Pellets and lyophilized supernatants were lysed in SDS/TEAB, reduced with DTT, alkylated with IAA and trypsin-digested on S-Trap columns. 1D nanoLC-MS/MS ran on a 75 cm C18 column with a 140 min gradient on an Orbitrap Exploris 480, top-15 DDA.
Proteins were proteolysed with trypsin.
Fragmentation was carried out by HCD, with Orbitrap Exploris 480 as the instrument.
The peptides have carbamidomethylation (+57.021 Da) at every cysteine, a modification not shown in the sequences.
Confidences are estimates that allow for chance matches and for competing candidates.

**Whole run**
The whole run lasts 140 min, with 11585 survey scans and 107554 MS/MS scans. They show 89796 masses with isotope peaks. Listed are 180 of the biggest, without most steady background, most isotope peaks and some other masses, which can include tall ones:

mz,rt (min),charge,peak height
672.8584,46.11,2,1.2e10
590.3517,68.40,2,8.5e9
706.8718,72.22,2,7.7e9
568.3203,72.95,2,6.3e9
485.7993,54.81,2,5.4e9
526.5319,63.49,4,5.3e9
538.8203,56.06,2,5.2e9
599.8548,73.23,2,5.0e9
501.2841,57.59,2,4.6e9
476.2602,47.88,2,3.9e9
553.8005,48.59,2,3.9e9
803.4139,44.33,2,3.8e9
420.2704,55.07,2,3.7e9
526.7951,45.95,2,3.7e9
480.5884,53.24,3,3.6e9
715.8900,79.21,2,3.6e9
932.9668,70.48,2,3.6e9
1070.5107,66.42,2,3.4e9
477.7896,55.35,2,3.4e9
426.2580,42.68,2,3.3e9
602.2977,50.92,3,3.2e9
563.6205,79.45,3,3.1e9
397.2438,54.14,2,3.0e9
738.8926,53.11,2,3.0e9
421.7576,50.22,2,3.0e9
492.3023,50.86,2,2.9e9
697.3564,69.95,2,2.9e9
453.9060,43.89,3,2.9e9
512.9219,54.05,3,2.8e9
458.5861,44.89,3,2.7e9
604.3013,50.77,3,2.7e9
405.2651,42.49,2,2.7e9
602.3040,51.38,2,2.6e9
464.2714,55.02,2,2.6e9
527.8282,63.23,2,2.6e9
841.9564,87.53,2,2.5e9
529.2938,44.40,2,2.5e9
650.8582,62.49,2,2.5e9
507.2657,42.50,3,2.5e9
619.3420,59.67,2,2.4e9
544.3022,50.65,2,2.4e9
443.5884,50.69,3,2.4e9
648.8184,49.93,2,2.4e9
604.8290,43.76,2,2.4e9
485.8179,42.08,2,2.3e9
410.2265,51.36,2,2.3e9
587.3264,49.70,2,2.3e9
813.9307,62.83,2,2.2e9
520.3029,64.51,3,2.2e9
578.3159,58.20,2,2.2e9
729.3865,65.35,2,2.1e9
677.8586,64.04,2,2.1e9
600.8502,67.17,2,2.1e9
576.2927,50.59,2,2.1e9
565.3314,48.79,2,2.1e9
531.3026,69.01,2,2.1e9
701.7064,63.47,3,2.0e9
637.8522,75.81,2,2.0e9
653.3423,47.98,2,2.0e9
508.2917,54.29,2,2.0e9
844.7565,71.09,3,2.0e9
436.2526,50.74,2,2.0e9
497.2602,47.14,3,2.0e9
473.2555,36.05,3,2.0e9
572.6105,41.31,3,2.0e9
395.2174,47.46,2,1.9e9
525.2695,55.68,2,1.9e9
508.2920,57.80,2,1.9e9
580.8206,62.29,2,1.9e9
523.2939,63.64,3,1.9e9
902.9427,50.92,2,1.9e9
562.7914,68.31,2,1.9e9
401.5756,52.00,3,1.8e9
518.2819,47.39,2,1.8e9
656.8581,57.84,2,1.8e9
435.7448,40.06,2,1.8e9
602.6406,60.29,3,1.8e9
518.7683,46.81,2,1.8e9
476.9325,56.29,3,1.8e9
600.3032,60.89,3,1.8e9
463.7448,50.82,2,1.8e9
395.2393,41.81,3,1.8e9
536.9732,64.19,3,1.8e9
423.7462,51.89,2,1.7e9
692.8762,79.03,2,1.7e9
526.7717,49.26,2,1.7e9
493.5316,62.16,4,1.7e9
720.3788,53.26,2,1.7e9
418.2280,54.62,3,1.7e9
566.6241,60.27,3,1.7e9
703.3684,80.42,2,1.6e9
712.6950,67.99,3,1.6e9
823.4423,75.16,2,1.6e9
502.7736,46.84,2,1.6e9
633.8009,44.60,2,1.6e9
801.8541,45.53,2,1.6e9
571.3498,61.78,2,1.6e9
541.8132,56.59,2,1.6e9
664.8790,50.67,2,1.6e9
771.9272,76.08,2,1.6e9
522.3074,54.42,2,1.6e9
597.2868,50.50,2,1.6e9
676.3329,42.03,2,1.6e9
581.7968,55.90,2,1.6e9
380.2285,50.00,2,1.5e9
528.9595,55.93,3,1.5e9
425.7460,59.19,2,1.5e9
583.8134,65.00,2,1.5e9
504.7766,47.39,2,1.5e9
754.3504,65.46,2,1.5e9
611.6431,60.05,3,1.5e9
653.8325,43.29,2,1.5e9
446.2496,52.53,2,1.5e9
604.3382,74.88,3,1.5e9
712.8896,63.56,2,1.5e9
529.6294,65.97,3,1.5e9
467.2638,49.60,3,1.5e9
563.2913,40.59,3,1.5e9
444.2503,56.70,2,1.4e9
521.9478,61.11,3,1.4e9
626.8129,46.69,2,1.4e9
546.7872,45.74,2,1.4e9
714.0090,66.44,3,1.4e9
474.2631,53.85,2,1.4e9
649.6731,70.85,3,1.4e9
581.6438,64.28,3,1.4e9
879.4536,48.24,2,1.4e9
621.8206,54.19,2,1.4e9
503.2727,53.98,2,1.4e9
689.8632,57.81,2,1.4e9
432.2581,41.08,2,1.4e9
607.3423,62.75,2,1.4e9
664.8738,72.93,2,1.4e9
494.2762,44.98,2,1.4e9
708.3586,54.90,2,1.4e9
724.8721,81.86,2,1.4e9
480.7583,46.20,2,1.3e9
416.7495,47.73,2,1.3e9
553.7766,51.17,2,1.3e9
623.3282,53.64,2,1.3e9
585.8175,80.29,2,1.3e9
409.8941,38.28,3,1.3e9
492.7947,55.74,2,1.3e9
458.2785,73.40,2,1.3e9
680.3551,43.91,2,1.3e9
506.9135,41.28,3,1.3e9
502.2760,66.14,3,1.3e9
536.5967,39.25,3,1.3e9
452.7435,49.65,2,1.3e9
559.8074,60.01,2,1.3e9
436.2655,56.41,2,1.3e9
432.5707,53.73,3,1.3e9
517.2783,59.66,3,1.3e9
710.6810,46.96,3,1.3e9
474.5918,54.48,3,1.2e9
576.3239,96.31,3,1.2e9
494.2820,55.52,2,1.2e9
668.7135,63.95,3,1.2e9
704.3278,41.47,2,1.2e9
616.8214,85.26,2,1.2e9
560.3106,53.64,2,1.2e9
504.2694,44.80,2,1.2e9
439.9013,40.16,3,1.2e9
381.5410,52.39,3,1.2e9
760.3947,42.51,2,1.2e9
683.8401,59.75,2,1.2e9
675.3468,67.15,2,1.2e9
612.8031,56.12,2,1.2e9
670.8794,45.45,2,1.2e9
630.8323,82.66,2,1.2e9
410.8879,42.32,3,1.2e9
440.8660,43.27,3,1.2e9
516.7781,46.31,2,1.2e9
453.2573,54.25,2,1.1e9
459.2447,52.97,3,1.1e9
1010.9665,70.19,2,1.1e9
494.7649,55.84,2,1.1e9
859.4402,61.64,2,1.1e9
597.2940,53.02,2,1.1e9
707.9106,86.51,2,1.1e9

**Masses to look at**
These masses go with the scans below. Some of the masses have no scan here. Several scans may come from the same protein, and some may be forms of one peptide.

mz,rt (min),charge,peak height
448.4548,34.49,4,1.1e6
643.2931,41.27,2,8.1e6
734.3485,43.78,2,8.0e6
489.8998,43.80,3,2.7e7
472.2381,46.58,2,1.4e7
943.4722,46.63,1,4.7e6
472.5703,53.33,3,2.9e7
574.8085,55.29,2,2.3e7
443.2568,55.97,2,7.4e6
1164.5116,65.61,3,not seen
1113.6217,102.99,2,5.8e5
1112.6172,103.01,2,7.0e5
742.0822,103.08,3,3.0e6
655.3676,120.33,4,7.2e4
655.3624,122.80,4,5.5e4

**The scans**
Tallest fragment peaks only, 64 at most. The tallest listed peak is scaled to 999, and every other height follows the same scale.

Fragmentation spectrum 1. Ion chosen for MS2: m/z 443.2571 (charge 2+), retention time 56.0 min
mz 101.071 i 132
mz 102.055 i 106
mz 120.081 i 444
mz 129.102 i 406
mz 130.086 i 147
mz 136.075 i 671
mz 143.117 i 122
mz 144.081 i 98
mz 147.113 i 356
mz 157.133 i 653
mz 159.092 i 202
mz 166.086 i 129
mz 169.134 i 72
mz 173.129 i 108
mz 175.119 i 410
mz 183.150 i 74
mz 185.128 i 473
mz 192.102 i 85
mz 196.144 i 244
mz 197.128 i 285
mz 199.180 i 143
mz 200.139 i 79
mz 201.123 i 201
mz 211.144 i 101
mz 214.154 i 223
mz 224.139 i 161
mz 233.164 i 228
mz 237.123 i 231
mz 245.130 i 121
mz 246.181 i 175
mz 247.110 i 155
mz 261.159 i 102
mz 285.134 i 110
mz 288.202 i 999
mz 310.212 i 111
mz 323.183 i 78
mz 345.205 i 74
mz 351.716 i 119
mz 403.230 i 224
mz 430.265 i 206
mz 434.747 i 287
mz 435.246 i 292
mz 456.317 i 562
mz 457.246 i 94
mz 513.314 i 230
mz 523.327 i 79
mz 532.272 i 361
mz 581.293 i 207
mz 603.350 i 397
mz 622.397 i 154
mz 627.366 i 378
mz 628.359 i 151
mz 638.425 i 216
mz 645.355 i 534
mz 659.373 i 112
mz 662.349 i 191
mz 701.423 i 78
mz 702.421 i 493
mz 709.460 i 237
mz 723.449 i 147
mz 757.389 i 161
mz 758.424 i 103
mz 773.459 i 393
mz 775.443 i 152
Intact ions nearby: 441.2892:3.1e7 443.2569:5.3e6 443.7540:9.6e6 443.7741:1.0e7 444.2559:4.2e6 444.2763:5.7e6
Best candidate: YTVYIVK (90%)
Source protein: Peptidoglycan hydrolase (DWX27_08100, A0AAQ0RTZ7, Bacteroides intestinalis)
Peak annotations: 147.113 (y1), 246.181 (y2), 129.102 (y1-H2O), 130.086 (y1-NH3), 247.110 (b2-H2O), 237.123 (a2), 434.747 (precursor-NH3++), 136.075 (imm. Y), 435.246 (precursor-NH3++ iso1)

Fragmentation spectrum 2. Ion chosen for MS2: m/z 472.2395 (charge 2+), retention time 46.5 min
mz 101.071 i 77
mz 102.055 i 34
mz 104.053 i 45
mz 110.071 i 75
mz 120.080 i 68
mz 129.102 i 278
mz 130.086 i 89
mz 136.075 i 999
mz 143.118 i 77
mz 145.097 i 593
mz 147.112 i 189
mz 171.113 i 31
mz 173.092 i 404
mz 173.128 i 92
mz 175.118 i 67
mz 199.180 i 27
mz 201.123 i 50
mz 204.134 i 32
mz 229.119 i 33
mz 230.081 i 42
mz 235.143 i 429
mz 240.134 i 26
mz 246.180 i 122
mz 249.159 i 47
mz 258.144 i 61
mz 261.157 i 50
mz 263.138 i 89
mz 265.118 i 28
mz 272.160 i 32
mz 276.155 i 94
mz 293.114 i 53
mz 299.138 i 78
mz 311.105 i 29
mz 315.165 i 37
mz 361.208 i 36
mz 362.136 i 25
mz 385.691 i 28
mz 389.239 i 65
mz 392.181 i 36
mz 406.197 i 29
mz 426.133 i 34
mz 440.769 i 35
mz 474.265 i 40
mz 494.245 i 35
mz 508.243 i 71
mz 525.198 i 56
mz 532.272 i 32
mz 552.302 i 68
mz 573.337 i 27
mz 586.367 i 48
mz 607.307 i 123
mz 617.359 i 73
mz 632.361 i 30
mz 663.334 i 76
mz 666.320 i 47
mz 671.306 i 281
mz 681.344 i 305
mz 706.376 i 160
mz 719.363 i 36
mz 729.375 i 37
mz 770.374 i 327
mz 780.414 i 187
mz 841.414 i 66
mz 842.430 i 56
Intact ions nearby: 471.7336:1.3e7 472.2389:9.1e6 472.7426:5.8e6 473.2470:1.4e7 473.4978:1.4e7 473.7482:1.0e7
Best candidate: YVEYIEK (99%)
Source protein: Peptidoglycan hydrolase (DWX27_08100, A0AAQ0RTZ7, Bacteroides intestinalis)
Peak annotations: 147.112 (y1), 276.155 (y2), 389.239 (y3), 552.302 (y4), 681.344 (y5), 780.414 (y6), 263.138 (b2), 392.181 (b3), 129.102 (y1-H2O), 130.086 (y1-NH3), 258.144 (y2-H2O), 663.334 (y5-H2O), 235.143 (a2), 406.197 (internal-EYI), 102.055 (imm. E), 136.075 (imm. Y)
Further peaks fit a co-eluting peptide: TAVYM[Oxidation]DVK (2+, m/z 471.73): 173.092 (b2), 246.180 (y2), 272.160 (b3), 361.208 (y3), 508.243 (y4), 671.306 (y5), 770.374 (y6), 841.414 (y7)

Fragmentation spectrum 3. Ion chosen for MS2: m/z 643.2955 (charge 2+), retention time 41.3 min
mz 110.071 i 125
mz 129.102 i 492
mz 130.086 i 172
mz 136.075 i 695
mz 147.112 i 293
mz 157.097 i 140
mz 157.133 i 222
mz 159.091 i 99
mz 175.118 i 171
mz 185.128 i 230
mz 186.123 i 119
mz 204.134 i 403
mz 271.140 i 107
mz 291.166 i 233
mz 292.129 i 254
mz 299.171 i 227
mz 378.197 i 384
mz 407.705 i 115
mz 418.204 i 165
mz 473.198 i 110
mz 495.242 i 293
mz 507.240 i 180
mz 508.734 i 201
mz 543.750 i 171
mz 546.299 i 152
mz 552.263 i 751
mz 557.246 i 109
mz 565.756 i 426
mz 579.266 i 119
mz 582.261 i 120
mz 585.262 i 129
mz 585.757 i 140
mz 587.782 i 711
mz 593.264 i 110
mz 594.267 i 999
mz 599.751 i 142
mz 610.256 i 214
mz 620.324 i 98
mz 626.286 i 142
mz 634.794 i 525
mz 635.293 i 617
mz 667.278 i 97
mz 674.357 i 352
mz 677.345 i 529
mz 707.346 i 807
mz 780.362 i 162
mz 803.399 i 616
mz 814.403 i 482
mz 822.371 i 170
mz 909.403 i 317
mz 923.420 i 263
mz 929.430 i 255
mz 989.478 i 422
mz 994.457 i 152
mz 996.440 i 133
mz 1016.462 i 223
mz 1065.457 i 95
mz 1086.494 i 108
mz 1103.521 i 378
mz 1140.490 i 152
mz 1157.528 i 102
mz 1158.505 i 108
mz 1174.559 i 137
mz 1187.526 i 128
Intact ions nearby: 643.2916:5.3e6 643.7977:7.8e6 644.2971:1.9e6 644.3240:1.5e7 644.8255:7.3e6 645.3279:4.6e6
Best candidate: AGYATDPSYANR (99%)
Source protein: Peptidoglycan hydrolase (DWX27_08100, A0AAQ0RTZ7, Bacteroides intestinalis)
Peak annotations: 175.118 (y1), 707.346 (y6), 822.371 (y7), 923.420 (y8), 994.457 (y9), 1157.528 (y10), 579.266 (y10++), 292.129 (b3), 593.264 (y5-NH3), 1140.490 (y10-NH3), 136.075 (imm. Y)

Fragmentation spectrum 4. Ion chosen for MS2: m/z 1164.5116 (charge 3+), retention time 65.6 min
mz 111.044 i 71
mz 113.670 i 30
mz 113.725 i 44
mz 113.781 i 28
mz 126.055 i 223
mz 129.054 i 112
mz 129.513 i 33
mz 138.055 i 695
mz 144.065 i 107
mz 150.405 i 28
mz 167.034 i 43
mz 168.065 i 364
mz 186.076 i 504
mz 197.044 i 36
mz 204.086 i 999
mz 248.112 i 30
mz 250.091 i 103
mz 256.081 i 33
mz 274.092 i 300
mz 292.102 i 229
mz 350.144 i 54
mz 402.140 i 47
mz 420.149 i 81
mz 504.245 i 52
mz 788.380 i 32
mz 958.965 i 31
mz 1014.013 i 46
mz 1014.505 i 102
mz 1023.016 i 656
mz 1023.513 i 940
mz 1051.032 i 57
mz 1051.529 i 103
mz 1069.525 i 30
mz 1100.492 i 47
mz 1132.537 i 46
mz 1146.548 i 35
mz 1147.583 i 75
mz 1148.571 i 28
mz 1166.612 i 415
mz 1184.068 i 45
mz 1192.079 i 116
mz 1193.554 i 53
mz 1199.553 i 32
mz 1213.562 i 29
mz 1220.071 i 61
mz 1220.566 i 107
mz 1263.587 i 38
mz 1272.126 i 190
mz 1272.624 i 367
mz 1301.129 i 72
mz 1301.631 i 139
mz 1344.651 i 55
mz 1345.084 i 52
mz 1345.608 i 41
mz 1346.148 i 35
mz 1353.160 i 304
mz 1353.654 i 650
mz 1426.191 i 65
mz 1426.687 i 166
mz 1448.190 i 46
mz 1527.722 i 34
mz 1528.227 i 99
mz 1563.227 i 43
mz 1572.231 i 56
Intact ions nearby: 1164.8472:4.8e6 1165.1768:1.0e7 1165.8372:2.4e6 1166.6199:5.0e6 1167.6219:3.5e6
Best candidate: no reliable match

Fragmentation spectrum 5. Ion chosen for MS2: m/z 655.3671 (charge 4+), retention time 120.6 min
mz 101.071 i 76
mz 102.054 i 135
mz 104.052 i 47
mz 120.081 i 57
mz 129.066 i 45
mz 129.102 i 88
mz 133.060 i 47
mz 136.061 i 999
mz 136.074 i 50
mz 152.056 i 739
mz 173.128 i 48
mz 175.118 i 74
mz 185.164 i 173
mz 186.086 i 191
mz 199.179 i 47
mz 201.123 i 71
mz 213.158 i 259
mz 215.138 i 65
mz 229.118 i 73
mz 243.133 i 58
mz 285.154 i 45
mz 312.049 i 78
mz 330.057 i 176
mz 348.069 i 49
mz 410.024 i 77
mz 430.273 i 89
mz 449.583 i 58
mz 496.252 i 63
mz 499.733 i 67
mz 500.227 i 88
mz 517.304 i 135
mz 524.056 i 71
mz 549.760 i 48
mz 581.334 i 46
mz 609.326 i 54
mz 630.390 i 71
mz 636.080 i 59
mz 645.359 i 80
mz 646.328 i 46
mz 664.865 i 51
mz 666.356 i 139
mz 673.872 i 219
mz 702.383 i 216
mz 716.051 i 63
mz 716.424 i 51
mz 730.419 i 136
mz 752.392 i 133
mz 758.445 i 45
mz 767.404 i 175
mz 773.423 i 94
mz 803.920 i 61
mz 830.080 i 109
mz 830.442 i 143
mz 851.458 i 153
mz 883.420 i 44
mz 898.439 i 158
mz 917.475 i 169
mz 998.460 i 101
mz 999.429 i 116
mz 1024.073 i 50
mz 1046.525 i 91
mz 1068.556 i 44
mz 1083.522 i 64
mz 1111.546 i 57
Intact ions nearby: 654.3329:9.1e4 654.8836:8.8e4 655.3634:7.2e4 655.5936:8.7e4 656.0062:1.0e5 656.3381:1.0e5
Best candidate: EHKIPASITLAQGLLESGAGQSALAR (90%)
Source protein: Peptidoglycan hydrolase (DWX27_08100, A0AAQ0RTZ7, Bacteroides intestinalis)
Peak annotations: 175.118 (y1), 430.273 (y4), 517.304 (y5), 645.359 (y6), 702.383 (y7), 773.423 (y8), 830.442 (y9), 917.475 (y10), 1046.525 (y11), 581.334 (b11++), 673.872 (b13++), 449.583 (b13+++), 730.419 (b14++), 664.865 (b13-H2O++), 102.054 (a1), 101.071 (imm. Q)
Further peaks fit a co-eluting peptide: GQVTELGAVNVMTGIYTGR (3+, m/z 656.01): 186.086 (b2), 285.154 (b3), 496.252 (y4), 666.356 (y6), 767.404 (y7), 898.439 (y8), 1068.556 (b11), 1111.546 (y10)

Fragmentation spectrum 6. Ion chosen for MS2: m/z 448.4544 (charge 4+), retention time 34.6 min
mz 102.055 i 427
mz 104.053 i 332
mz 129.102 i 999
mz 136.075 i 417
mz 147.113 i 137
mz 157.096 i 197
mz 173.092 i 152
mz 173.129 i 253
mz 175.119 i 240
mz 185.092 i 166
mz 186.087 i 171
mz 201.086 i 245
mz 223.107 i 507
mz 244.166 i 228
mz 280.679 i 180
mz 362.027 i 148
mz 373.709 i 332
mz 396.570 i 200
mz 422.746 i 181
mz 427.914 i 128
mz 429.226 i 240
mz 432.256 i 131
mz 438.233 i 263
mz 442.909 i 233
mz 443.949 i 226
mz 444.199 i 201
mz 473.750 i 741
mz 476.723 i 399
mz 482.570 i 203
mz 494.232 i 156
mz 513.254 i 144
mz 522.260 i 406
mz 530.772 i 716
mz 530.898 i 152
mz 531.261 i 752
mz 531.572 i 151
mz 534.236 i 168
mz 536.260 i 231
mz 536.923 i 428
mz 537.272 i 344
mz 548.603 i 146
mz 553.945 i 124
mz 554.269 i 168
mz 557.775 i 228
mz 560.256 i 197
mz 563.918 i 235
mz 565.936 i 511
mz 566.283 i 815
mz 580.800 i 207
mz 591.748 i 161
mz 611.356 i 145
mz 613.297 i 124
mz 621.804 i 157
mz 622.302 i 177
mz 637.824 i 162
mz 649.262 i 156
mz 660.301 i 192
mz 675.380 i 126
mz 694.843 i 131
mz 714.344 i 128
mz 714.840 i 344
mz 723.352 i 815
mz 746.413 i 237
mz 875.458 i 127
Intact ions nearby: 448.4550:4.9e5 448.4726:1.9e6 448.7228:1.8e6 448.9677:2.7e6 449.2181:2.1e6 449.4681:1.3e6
Best candidate: TVRHDDDARNECFR (90%)
Source protein: Peptidoglycan hydrolase (DWX27_08100, A0AAQ0RTZ7, Bacteroides intestinalis)
Peak annotations: 175.119 (y1), 476.723 (y7++), 534.236 (y8++), 591.748 (y9++), 649.262 (y10++), 530.898 (y12+++), 563.918 (y13+++), 173.129 (a2), 443.949 (precursor-H2O++++), 444.199 (precursor-NH3++++), 102.055 (imm. E)

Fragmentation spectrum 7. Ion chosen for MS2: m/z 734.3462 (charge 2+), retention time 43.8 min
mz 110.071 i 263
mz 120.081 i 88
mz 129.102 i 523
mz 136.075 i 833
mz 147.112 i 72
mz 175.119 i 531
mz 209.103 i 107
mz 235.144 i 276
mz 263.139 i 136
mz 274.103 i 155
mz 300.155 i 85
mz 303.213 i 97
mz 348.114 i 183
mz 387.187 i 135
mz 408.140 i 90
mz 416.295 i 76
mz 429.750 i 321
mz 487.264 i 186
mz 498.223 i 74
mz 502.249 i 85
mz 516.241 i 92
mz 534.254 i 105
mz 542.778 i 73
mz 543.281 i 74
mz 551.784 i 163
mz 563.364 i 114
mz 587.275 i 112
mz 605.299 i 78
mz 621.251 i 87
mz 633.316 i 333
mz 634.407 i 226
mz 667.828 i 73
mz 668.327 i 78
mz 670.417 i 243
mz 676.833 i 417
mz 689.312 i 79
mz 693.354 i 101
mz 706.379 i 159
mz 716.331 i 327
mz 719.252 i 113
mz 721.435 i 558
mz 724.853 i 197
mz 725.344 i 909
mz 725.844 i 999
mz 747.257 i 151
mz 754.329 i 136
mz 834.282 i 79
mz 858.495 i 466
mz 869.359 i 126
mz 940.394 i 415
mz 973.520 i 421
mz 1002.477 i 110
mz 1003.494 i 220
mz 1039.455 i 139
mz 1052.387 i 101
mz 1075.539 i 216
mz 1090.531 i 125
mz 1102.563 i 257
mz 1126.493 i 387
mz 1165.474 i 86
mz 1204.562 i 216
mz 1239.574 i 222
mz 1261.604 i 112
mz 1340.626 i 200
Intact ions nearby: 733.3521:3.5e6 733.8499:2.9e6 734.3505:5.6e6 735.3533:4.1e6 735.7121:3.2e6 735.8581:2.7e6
Best candidate: DSYEDHSAFLKR (99%)
Source protein: Peptidoglycan hydrolase (DWX27_08100, A0AAQ0RTZ7, Bacteroides intestinalis)
Peak annotations: 175.119 (y1), 303.213 (y2), 416.295 (y3), 563.364 (y4), 634.407 (y5), 721.435 (y6), 858.495 (y7), 429.750 (y7++), 973.520 (y8), 487.264 (y8++), 1102.563 (y9), 551.784 (y9++), 633.316 (y10++), 676.833 (y11++), 747.257 (b6), 834.282 (b7), 1052.387 (b9), 1165.474 (b10), 542.778 (y9-H2O++), 667.828 (y11-H2O++), 725.344 (precursor-H2O++), 408.140 (internal-YED), 110.071 (imm. H), 120.081 (imm. F), 136.075 (imm. Y), 543.281 (y9-H2O++ iso1), 668.327 (y11-H2O++ iso1), 725.844 (precursor-H2O++ iso1)

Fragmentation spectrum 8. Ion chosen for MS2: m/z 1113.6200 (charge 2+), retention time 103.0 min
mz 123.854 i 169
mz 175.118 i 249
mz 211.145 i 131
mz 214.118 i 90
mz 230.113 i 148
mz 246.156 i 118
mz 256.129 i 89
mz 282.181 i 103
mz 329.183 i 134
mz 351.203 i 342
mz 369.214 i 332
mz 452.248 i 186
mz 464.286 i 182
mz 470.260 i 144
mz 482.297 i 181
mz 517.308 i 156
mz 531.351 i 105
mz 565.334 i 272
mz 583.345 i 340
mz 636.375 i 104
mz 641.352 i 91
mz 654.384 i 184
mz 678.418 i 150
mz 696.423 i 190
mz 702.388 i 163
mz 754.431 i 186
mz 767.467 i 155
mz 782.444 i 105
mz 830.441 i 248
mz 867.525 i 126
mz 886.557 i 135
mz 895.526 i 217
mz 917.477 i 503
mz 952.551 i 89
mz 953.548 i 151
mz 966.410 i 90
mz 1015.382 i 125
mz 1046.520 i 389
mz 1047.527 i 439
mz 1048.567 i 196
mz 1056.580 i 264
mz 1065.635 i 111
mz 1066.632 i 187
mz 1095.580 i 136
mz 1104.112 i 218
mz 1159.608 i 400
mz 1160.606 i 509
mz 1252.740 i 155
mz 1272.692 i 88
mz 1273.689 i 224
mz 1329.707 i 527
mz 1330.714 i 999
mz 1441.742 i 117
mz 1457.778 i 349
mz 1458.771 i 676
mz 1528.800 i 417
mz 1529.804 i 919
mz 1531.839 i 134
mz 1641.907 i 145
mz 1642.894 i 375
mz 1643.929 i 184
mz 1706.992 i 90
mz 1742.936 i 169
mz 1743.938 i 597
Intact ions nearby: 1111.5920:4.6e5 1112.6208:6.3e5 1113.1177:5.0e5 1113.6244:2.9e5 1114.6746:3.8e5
Best candidate: IPASITLAQGLLESGAGQSALAR at M+2 (99%)
Source protein: Peptidoglycan hydrolase (DWX27_08100, A0AAQ0RTZ7, Bacteroides intestinalis)
Peak annotations: 175.118 (y1), 246.156 (y2), 517.308 (y5), 702.388 (y7), 830.441 (y9), 917.477 (y10), 1046.520 (y11), 1159.608 (y12), 1272.692 (y13), 1329.707 (y14), 1457.778 (y15), 1528.800 (y16), 1641.907 (y17), 1742.936 (y18), 211.145 (b2), 282.181 (b3), 369.214 (b4), 482.297 (b5), 583.345 (b6), 696.423 (b7), 767.467 (b8), 895.526 (b9), 952.551 (b10), 1065.635 (b11), 351.203 (b4-H2O), 464.286 (b5-H2O), 565.334 (b6-H2O), 678.418 (b7-H2O), 867.525 (a9), 1104.112 (precursor-NH3++), 256.129 (internal-PAS), 470.260 (internal-PASIT), 953.548 (b10 iso1), 1047.527 (y11 iso1), 1066.632 (b11 iso1), 1160.606 (y12 iso1), 1273.689 (y13 iso1), 1330.714 (y14 iso1), 1458.771 (y15 iso1), 1529.804 (y16 iso1), 1743.938 (y18 iso1)

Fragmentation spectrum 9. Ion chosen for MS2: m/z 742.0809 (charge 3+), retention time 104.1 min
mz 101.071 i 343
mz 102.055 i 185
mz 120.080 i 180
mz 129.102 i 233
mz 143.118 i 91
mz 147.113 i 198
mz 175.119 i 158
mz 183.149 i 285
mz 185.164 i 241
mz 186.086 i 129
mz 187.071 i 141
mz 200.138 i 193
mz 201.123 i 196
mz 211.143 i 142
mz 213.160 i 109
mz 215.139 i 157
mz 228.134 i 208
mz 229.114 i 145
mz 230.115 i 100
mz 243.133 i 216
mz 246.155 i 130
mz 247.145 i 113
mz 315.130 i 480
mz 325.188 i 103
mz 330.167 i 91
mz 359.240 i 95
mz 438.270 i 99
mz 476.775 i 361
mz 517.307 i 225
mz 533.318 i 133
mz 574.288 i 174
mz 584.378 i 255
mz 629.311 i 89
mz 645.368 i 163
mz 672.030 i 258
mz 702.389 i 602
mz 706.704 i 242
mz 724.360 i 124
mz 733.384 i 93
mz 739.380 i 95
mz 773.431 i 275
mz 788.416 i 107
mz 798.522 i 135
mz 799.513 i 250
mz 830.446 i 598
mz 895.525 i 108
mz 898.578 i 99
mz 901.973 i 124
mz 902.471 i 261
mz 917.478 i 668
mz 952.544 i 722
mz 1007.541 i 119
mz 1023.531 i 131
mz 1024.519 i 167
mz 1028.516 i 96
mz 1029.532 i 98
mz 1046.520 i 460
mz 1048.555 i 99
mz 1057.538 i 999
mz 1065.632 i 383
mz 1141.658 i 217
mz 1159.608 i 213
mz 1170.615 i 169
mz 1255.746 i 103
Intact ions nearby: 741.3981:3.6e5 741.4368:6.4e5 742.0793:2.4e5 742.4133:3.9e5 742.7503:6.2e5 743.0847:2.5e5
Against scan 5, this peptide measures about 394.22 Da lighter. Shared peaks include scan 5's y1, y5, y6, y7, y8, y9, y10 and y11.
Best candidate: IPASITLAQGLLESGAGQSALAR (99%)
Source protein: Peptidoglycan hydrolase (DWX27_08100, A0AAQ0RTZ7, Bacteroides intestinalis)
Peak annotations: 175.119 (y1), 246.155 (y2), 359.240 (y3), 517.307 (y5), 645.368 (y6), 702.389 (y7), 773.431 (y8), 830.446 (y9), 917.478 (y10), 1046.520 (y11), 1159.608 (y12), 1007.541 (y21++), 672.030 (y21+++), 211.143 (b2), 895.525 (b9), 952.544 (b10), 1065.632 (b11), 1028.516 (y11-H2O), 183.149 (a2), 186.086 (internal-GAG), 330.167 (internal-LES), 101.071 (imm. Q), 102.055 (imm. E)

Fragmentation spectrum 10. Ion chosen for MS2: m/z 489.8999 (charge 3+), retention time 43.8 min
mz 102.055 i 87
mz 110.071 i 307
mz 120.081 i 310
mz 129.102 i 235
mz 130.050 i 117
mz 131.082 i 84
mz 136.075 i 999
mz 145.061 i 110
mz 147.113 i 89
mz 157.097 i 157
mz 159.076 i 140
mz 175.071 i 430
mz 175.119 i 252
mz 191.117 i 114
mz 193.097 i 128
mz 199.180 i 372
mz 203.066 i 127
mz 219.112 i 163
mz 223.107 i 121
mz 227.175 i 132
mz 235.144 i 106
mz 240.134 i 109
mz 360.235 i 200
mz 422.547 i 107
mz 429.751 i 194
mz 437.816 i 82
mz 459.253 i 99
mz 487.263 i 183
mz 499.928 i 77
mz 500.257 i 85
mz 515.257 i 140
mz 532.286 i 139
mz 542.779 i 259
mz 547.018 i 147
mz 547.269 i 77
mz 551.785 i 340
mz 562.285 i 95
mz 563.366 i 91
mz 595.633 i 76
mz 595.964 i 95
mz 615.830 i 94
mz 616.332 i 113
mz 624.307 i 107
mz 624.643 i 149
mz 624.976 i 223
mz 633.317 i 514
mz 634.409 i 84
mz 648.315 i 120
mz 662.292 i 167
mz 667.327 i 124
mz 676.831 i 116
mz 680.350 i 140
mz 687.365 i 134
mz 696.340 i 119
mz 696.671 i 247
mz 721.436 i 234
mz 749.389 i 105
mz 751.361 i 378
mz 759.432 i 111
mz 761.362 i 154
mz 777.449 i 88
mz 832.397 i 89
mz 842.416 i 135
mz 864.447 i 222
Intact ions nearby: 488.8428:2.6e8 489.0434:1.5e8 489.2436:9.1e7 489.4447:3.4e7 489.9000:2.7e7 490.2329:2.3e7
The same neutral mass as scan 7, in a different charge state and at about the same time. The peaks in common include that scan's y4, y5, y6, y7++, y8++, y9++, y10++ and y11++.
Best candidate: DSYEDHSAFLKR (99%)
Source protein: Peptidoglycan hydrolase (DWX27_08100, A0AAQ0RTZ7, Bacteroides intestinalis)
Peak annotations: 175.119 (y1), 563.366 (y4), 634.409 (y5), 721.436 (y6), 429.751 (y7++), 487.263 (y8++), 551.785 (y9++), 633.317 (y10++), 422.547 (y10+++), 676.831 (y11++), 203.066 (b2), 542.779 (y9-H2O++), 624.307 (y10-H2O++), 175.071 (a2), 131.082 (internal-SA-CO), 159.076 (internal-SA), 191.117 (internal-AF-CO), 219.112 (internal-AF), 102.055 (imm. E), 110.071 (imm. H), 120.081 (imm. F), 136.075 (imm. Y)

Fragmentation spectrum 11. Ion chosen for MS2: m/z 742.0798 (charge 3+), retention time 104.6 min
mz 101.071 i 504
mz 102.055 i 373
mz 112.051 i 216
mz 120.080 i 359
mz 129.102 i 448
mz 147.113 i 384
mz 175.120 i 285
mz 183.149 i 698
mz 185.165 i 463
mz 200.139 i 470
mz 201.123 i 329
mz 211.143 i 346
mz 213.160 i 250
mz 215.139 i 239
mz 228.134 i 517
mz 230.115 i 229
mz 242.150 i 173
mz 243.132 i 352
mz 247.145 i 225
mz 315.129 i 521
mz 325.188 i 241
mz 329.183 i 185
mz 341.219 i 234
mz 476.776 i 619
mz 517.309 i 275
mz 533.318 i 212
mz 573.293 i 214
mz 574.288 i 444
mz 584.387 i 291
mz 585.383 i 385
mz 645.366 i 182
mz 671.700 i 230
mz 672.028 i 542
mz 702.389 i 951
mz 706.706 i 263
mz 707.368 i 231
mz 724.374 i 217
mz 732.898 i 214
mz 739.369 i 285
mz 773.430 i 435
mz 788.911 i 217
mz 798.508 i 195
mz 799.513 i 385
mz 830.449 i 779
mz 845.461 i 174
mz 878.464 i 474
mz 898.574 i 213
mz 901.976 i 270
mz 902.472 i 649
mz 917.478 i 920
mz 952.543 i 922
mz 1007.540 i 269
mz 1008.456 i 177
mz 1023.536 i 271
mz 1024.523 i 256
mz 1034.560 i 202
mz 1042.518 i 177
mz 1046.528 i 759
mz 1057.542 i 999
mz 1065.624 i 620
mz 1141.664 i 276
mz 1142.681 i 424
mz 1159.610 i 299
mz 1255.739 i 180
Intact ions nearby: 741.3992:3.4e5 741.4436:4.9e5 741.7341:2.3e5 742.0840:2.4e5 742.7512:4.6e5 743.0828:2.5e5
The same precursor as scan 9 and at about the same time. Recurring here: scan 9's y6, y7, y8, y9, y10, y11, y12 and y21++.
Best candidate: IPASITLAQGLLESGAGQSALAR (99%)
Source protein: Peptidoglycan hydrolase (DWX27_08100, A0AAQ0RTZ7, Bacteroides intestinalis)
Peak annotations: 175.120 (y1), 517.309 (y5), 645.366 (y6), 702.389 (y7), 773.430 (y8), 830.449 (y9), 917.478 (y10), 1046.528 (y11), 1159.610 (y12), 1007.540 (y21++), 211.143 (b2), 952.543 (b10), 1065.624 (b11), 183.149 (a2), 101.071 (imm. Q), 102.055 (imm. E)

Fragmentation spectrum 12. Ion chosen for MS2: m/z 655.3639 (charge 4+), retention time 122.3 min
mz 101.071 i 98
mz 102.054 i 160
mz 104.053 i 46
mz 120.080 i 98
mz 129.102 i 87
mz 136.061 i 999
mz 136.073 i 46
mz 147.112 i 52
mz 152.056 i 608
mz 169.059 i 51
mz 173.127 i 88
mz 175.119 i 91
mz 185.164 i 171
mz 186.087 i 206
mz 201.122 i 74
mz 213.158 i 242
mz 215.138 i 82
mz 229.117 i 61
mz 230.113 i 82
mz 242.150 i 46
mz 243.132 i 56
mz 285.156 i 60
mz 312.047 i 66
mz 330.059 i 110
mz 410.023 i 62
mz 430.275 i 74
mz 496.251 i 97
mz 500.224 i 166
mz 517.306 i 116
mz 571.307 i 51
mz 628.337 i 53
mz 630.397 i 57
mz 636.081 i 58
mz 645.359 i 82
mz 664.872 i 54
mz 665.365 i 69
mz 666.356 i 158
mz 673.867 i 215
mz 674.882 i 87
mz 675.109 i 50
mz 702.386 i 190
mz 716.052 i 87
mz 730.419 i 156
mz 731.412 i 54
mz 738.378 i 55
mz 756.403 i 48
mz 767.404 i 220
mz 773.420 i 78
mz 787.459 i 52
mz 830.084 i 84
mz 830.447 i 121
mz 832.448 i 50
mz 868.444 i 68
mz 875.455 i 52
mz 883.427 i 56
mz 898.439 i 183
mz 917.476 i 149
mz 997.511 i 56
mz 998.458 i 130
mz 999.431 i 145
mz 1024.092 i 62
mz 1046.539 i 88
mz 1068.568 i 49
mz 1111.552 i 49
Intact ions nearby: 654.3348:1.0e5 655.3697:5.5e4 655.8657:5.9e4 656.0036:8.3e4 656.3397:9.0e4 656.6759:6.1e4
Same precursor as scan 5, but 2 min later. The peaks in common include that scan's y4, y5, y6, y7, y8, y9, y10 and y11.
Best candidate: EHKIPASITLAQGLLESGAGQSALAR (90%)
Source protein: Peptidoglycan hydrolase (DWX27_08100, A0AAQ0RTZ7, Bacteroides intestinalis)
Peak annotations: 175.119 (y1), 430.275 (y4), 517.306 (y5), 645.359 (y6), 702.386 (y7), 773.420 (y8), 830.447 (y9), 917.476 (y10), 1046.539 (y11), 665.365 (y14++), 673.867 (b13++), 730.419 (b14++), 628.337 (y6-NH3), 756.403 (y8-NH3), 571.307 (y12-H2O++), 664.872 (b13-H2O++), 102.054 (a1), 101.071 (imm. Q)
Further peaks fit a co-eluting peptide: GQVTELGAVNVMTGIYTGR (3+, m/z 656.01): 186.087 (b2), 285.156 (b3), 496.251 (y4), 666.356 (y6), 767.404 (y7), 898.439 (y8), 997.511 (y9), 1068.568 (b11), 1111.552 (y10)

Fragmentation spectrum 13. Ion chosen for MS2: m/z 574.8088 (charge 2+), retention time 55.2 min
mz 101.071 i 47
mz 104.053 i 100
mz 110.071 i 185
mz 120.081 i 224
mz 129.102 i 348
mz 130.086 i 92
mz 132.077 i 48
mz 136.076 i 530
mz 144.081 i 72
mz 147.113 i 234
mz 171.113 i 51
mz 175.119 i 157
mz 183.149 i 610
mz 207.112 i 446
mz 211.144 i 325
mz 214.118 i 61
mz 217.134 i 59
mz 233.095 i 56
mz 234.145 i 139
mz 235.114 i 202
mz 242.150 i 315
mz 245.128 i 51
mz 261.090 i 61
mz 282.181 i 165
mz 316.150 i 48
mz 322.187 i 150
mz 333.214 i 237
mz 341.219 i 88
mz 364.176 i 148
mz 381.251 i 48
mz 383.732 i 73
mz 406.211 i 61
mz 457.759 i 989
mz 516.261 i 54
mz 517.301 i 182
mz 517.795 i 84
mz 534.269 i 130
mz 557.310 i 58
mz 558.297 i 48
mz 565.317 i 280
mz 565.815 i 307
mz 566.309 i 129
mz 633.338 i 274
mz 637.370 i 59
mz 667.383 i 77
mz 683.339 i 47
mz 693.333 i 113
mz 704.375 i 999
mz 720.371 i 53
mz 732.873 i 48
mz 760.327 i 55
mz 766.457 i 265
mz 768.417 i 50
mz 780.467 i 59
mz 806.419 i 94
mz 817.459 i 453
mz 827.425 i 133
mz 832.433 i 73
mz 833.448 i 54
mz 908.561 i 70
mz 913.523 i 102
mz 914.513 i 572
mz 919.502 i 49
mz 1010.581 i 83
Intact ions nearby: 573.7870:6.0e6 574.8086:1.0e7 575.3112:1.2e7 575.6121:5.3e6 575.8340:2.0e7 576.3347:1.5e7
Best candidate: YAPLAVQQMK (99%)
Source protein: Peptidoglycan hydrolase (DWX27_08100, A0AAQ0RTZ7, Bacteroides intestinalis)
Peak annotations: 147.113 (y1), 406.211 (y3), 534.269 (y4), 633.338 (y5), 704.375 (y6), 817.459 (y7), 914.513 (y8), 457.759 (y8++), 129.102 (y1-H2O), 130.086 (y1-NH3), 516.261 (y4-H2O), 207.112 (a2), 171.113 (internal-AV), 183.149 (internal-PL-CO), 211.144 (internal-PL), 282.181 (internal-APL), 381.251 (internal-PLAV), 637.370 (internal-PLAVQQ), 101.071 (imm. Q), 104.053 (imm. M), 136.076 (imm. Y)

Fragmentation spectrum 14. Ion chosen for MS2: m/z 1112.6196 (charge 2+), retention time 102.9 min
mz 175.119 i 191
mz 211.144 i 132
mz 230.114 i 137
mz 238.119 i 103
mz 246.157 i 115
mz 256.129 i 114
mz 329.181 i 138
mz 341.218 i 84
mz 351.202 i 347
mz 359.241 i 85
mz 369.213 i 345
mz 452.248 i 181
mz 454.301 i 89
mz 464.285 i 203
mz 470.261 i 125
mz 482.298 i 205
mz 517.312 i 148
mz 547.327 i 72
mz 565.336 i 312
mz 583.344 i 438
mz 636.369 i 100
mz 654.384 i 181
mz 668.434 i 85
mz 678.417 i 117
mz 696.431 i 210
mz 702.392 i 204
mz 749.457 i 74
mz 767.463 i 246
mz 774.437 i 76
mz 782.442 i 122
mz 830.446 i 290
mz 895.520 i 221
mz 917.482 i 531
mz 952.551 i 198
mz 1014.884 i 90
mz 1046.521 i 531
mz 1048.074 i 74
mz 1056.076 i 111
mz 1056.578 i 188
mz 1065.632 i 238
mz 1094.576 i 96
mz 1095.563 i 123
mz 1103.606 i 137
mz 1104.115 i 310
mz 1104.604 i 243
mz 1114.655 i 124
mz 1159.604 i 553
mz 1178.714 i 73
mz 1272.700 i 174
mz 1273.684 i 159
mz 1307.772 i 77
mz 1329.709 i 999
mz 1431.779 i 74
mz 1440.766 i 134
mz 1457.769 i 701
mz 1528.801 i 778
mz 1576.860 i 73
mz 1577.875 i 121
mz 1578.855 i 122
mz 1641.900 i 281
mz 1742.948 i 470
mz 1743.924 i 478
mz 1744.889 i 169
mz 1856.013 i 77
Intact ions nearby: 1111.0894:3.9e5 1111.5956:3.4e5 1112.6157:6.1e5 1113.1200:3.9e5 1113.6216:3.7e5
Same neutral mass as scan 9, in a different charge state. Shared peaks include that scan's y2, y3, y5, y7, y9, y10, y11 and y12.
Best candidate: IPASITLAQGLLESGAGQSALAR (99%)
Source protein: Peptidoglycan hydrolase (DWX27_08100, A0AAQ0RTZ7, Bacteroides intestinalis)
Peak annotations: 175.119 (y1), 246.157 (y2), 359.241 (y3), 517.312 (y5), 702.392 (y7), 830.446 (y9), 917.482 (y10), 1046.521 (y11), 1159.604 (y12), 1272.700 (y13), 1329.709 (y14), 1457.769 (y15), 1528.801 (y16), 1641.900 (y17), 1742.948 (y18), 1856.013 (y19), 1056.076 (y22++), 211.144 (b2), 369.213 (b4), 482.298 (b5), 583.344 (b6), 696.431 (b7), 767.463 (b8), 895.520 (b9), 952.551 (b10), 1065.632 (b11), 1178.714 (b12), 1307.772 (b13), 1440.766 (y15-NH3), 351.202 (b4-H2O), 464.285 (b5-H2O), 565.336 (b6-H2O), 678.417 (b7-H2O), 749.457 (b8-H2O), 341.218 (a4), 454.301 (a5), 668.434 (a7), 1103.606 (precursor-H2O++), 1104.115 (precursor-NH3++), 238.119 (internal-PAS-H2O), 256.129 (internal-PAS), 470.261 (internal-PASIT), 1056.578 (y22++ iso1)

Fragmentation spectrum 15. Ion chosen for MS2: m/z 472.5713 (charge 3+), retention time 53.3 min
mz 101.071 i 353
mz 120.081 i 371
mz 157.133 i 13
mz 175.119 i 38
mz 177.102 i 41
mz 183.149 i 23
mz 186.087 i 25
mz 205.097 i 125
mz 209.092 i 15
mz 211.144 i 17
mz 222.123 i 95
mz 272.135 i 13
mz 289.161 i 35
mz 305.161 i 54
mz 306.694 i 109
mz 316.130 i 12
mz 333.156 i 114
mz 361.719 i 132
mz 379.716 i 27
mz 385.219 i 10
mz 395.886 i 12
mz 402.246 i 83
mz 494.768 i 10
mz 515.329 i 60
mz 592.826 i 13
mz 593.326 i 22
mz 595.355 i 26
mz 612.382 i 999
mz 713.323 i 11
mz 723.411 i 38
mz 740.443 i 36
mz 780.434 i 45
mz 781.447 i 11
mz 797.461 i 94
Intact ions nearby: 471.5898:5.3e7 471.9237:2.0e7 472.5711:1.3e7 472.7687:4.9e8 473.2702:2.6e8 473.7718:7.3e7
Best candidate: unidentified
Several fragments fit a peptide of similar m/z: FGQPILNR (2+, m/z 472.77): 175.119 (y1), 205.097 (b2), 289.161 (y2), 333.156 (b3), 402.246 (y3), 515.329 (y4), 612.382 (y5), 740.443 (y6), 797.461 (y7)

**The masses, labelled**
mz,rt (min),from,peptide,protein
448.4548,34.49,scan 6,TVRHDDDARNECFR,Peptidoglycan hydrolase (A0AAQ0RTZ7)
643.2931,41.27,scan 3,AGYATDPSYANR,Peptidoglycan hydrolase (A0AAQ0RTZ7)
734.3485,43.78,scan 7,DSYEDHSAFLKR,Peptidoglycan hydrolase (A0AAQ0RTZ7)
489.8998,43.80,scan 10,DSYEDHSAFLKR,Peptidoglycan hydrolase (A0AAQ0RTZ7)
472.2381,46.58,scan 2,YVEYIEK,Peptidoglycan hydrolase (A0AAQ0RTZ7)
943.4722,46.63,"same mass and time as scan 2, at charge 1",YVEYIEK,Peptidoglycan hydrolase (A0AAQ0RTZ7)
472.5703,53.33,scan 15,no label,-
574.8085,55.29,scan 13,YAPLAVQQMK,Peptidoglycan hydrolase (A0AAQ0RTZ7)
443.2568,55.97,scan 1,YTVYIVK,Peptidoglycan hydrolase (A0AAQ0RTZ7)
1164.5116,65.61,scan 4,no label,-
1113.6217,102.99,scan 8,IPASITLAQGLLESGAGQSALAR at M+2,Peptidoglycan hydrolase (A0AAQ0RTZ7)
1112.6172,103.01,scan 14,IPASITLAQGLLESGAGQSALAR,Peptidoglycan hydrolase (A0AAQ0RTZ7)
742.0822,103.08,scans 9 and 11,IPASITLAQGLLESGAGQSALAR,Peptidoglycan hydrolase (A0AAQ0RTZ7)
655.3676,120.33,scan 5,EHKIPASITLAQGLLESGAGQSALAR,Peptidoglycan hydrolase (A0AAQ0RTZ7)
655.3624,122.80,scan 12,EHKIPASITLAQGLLESGAGQSALAR,Peptidoglycan hydrolase (A0AAQ0RTZ7)

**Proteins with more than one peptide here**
- Scans 1, 2, 3, 5, 6, 7, 8, 9, 10, 11, 12, 13 and 14: 8 peptides of Peptidoglycan hydrolase (DWX27_08100, A0AAQ0RTZ7, Bacteroides intestinalis). These scans cover residues 28-70, 88-101, 108-119, 144-155 and 259-265 of its 305 residues.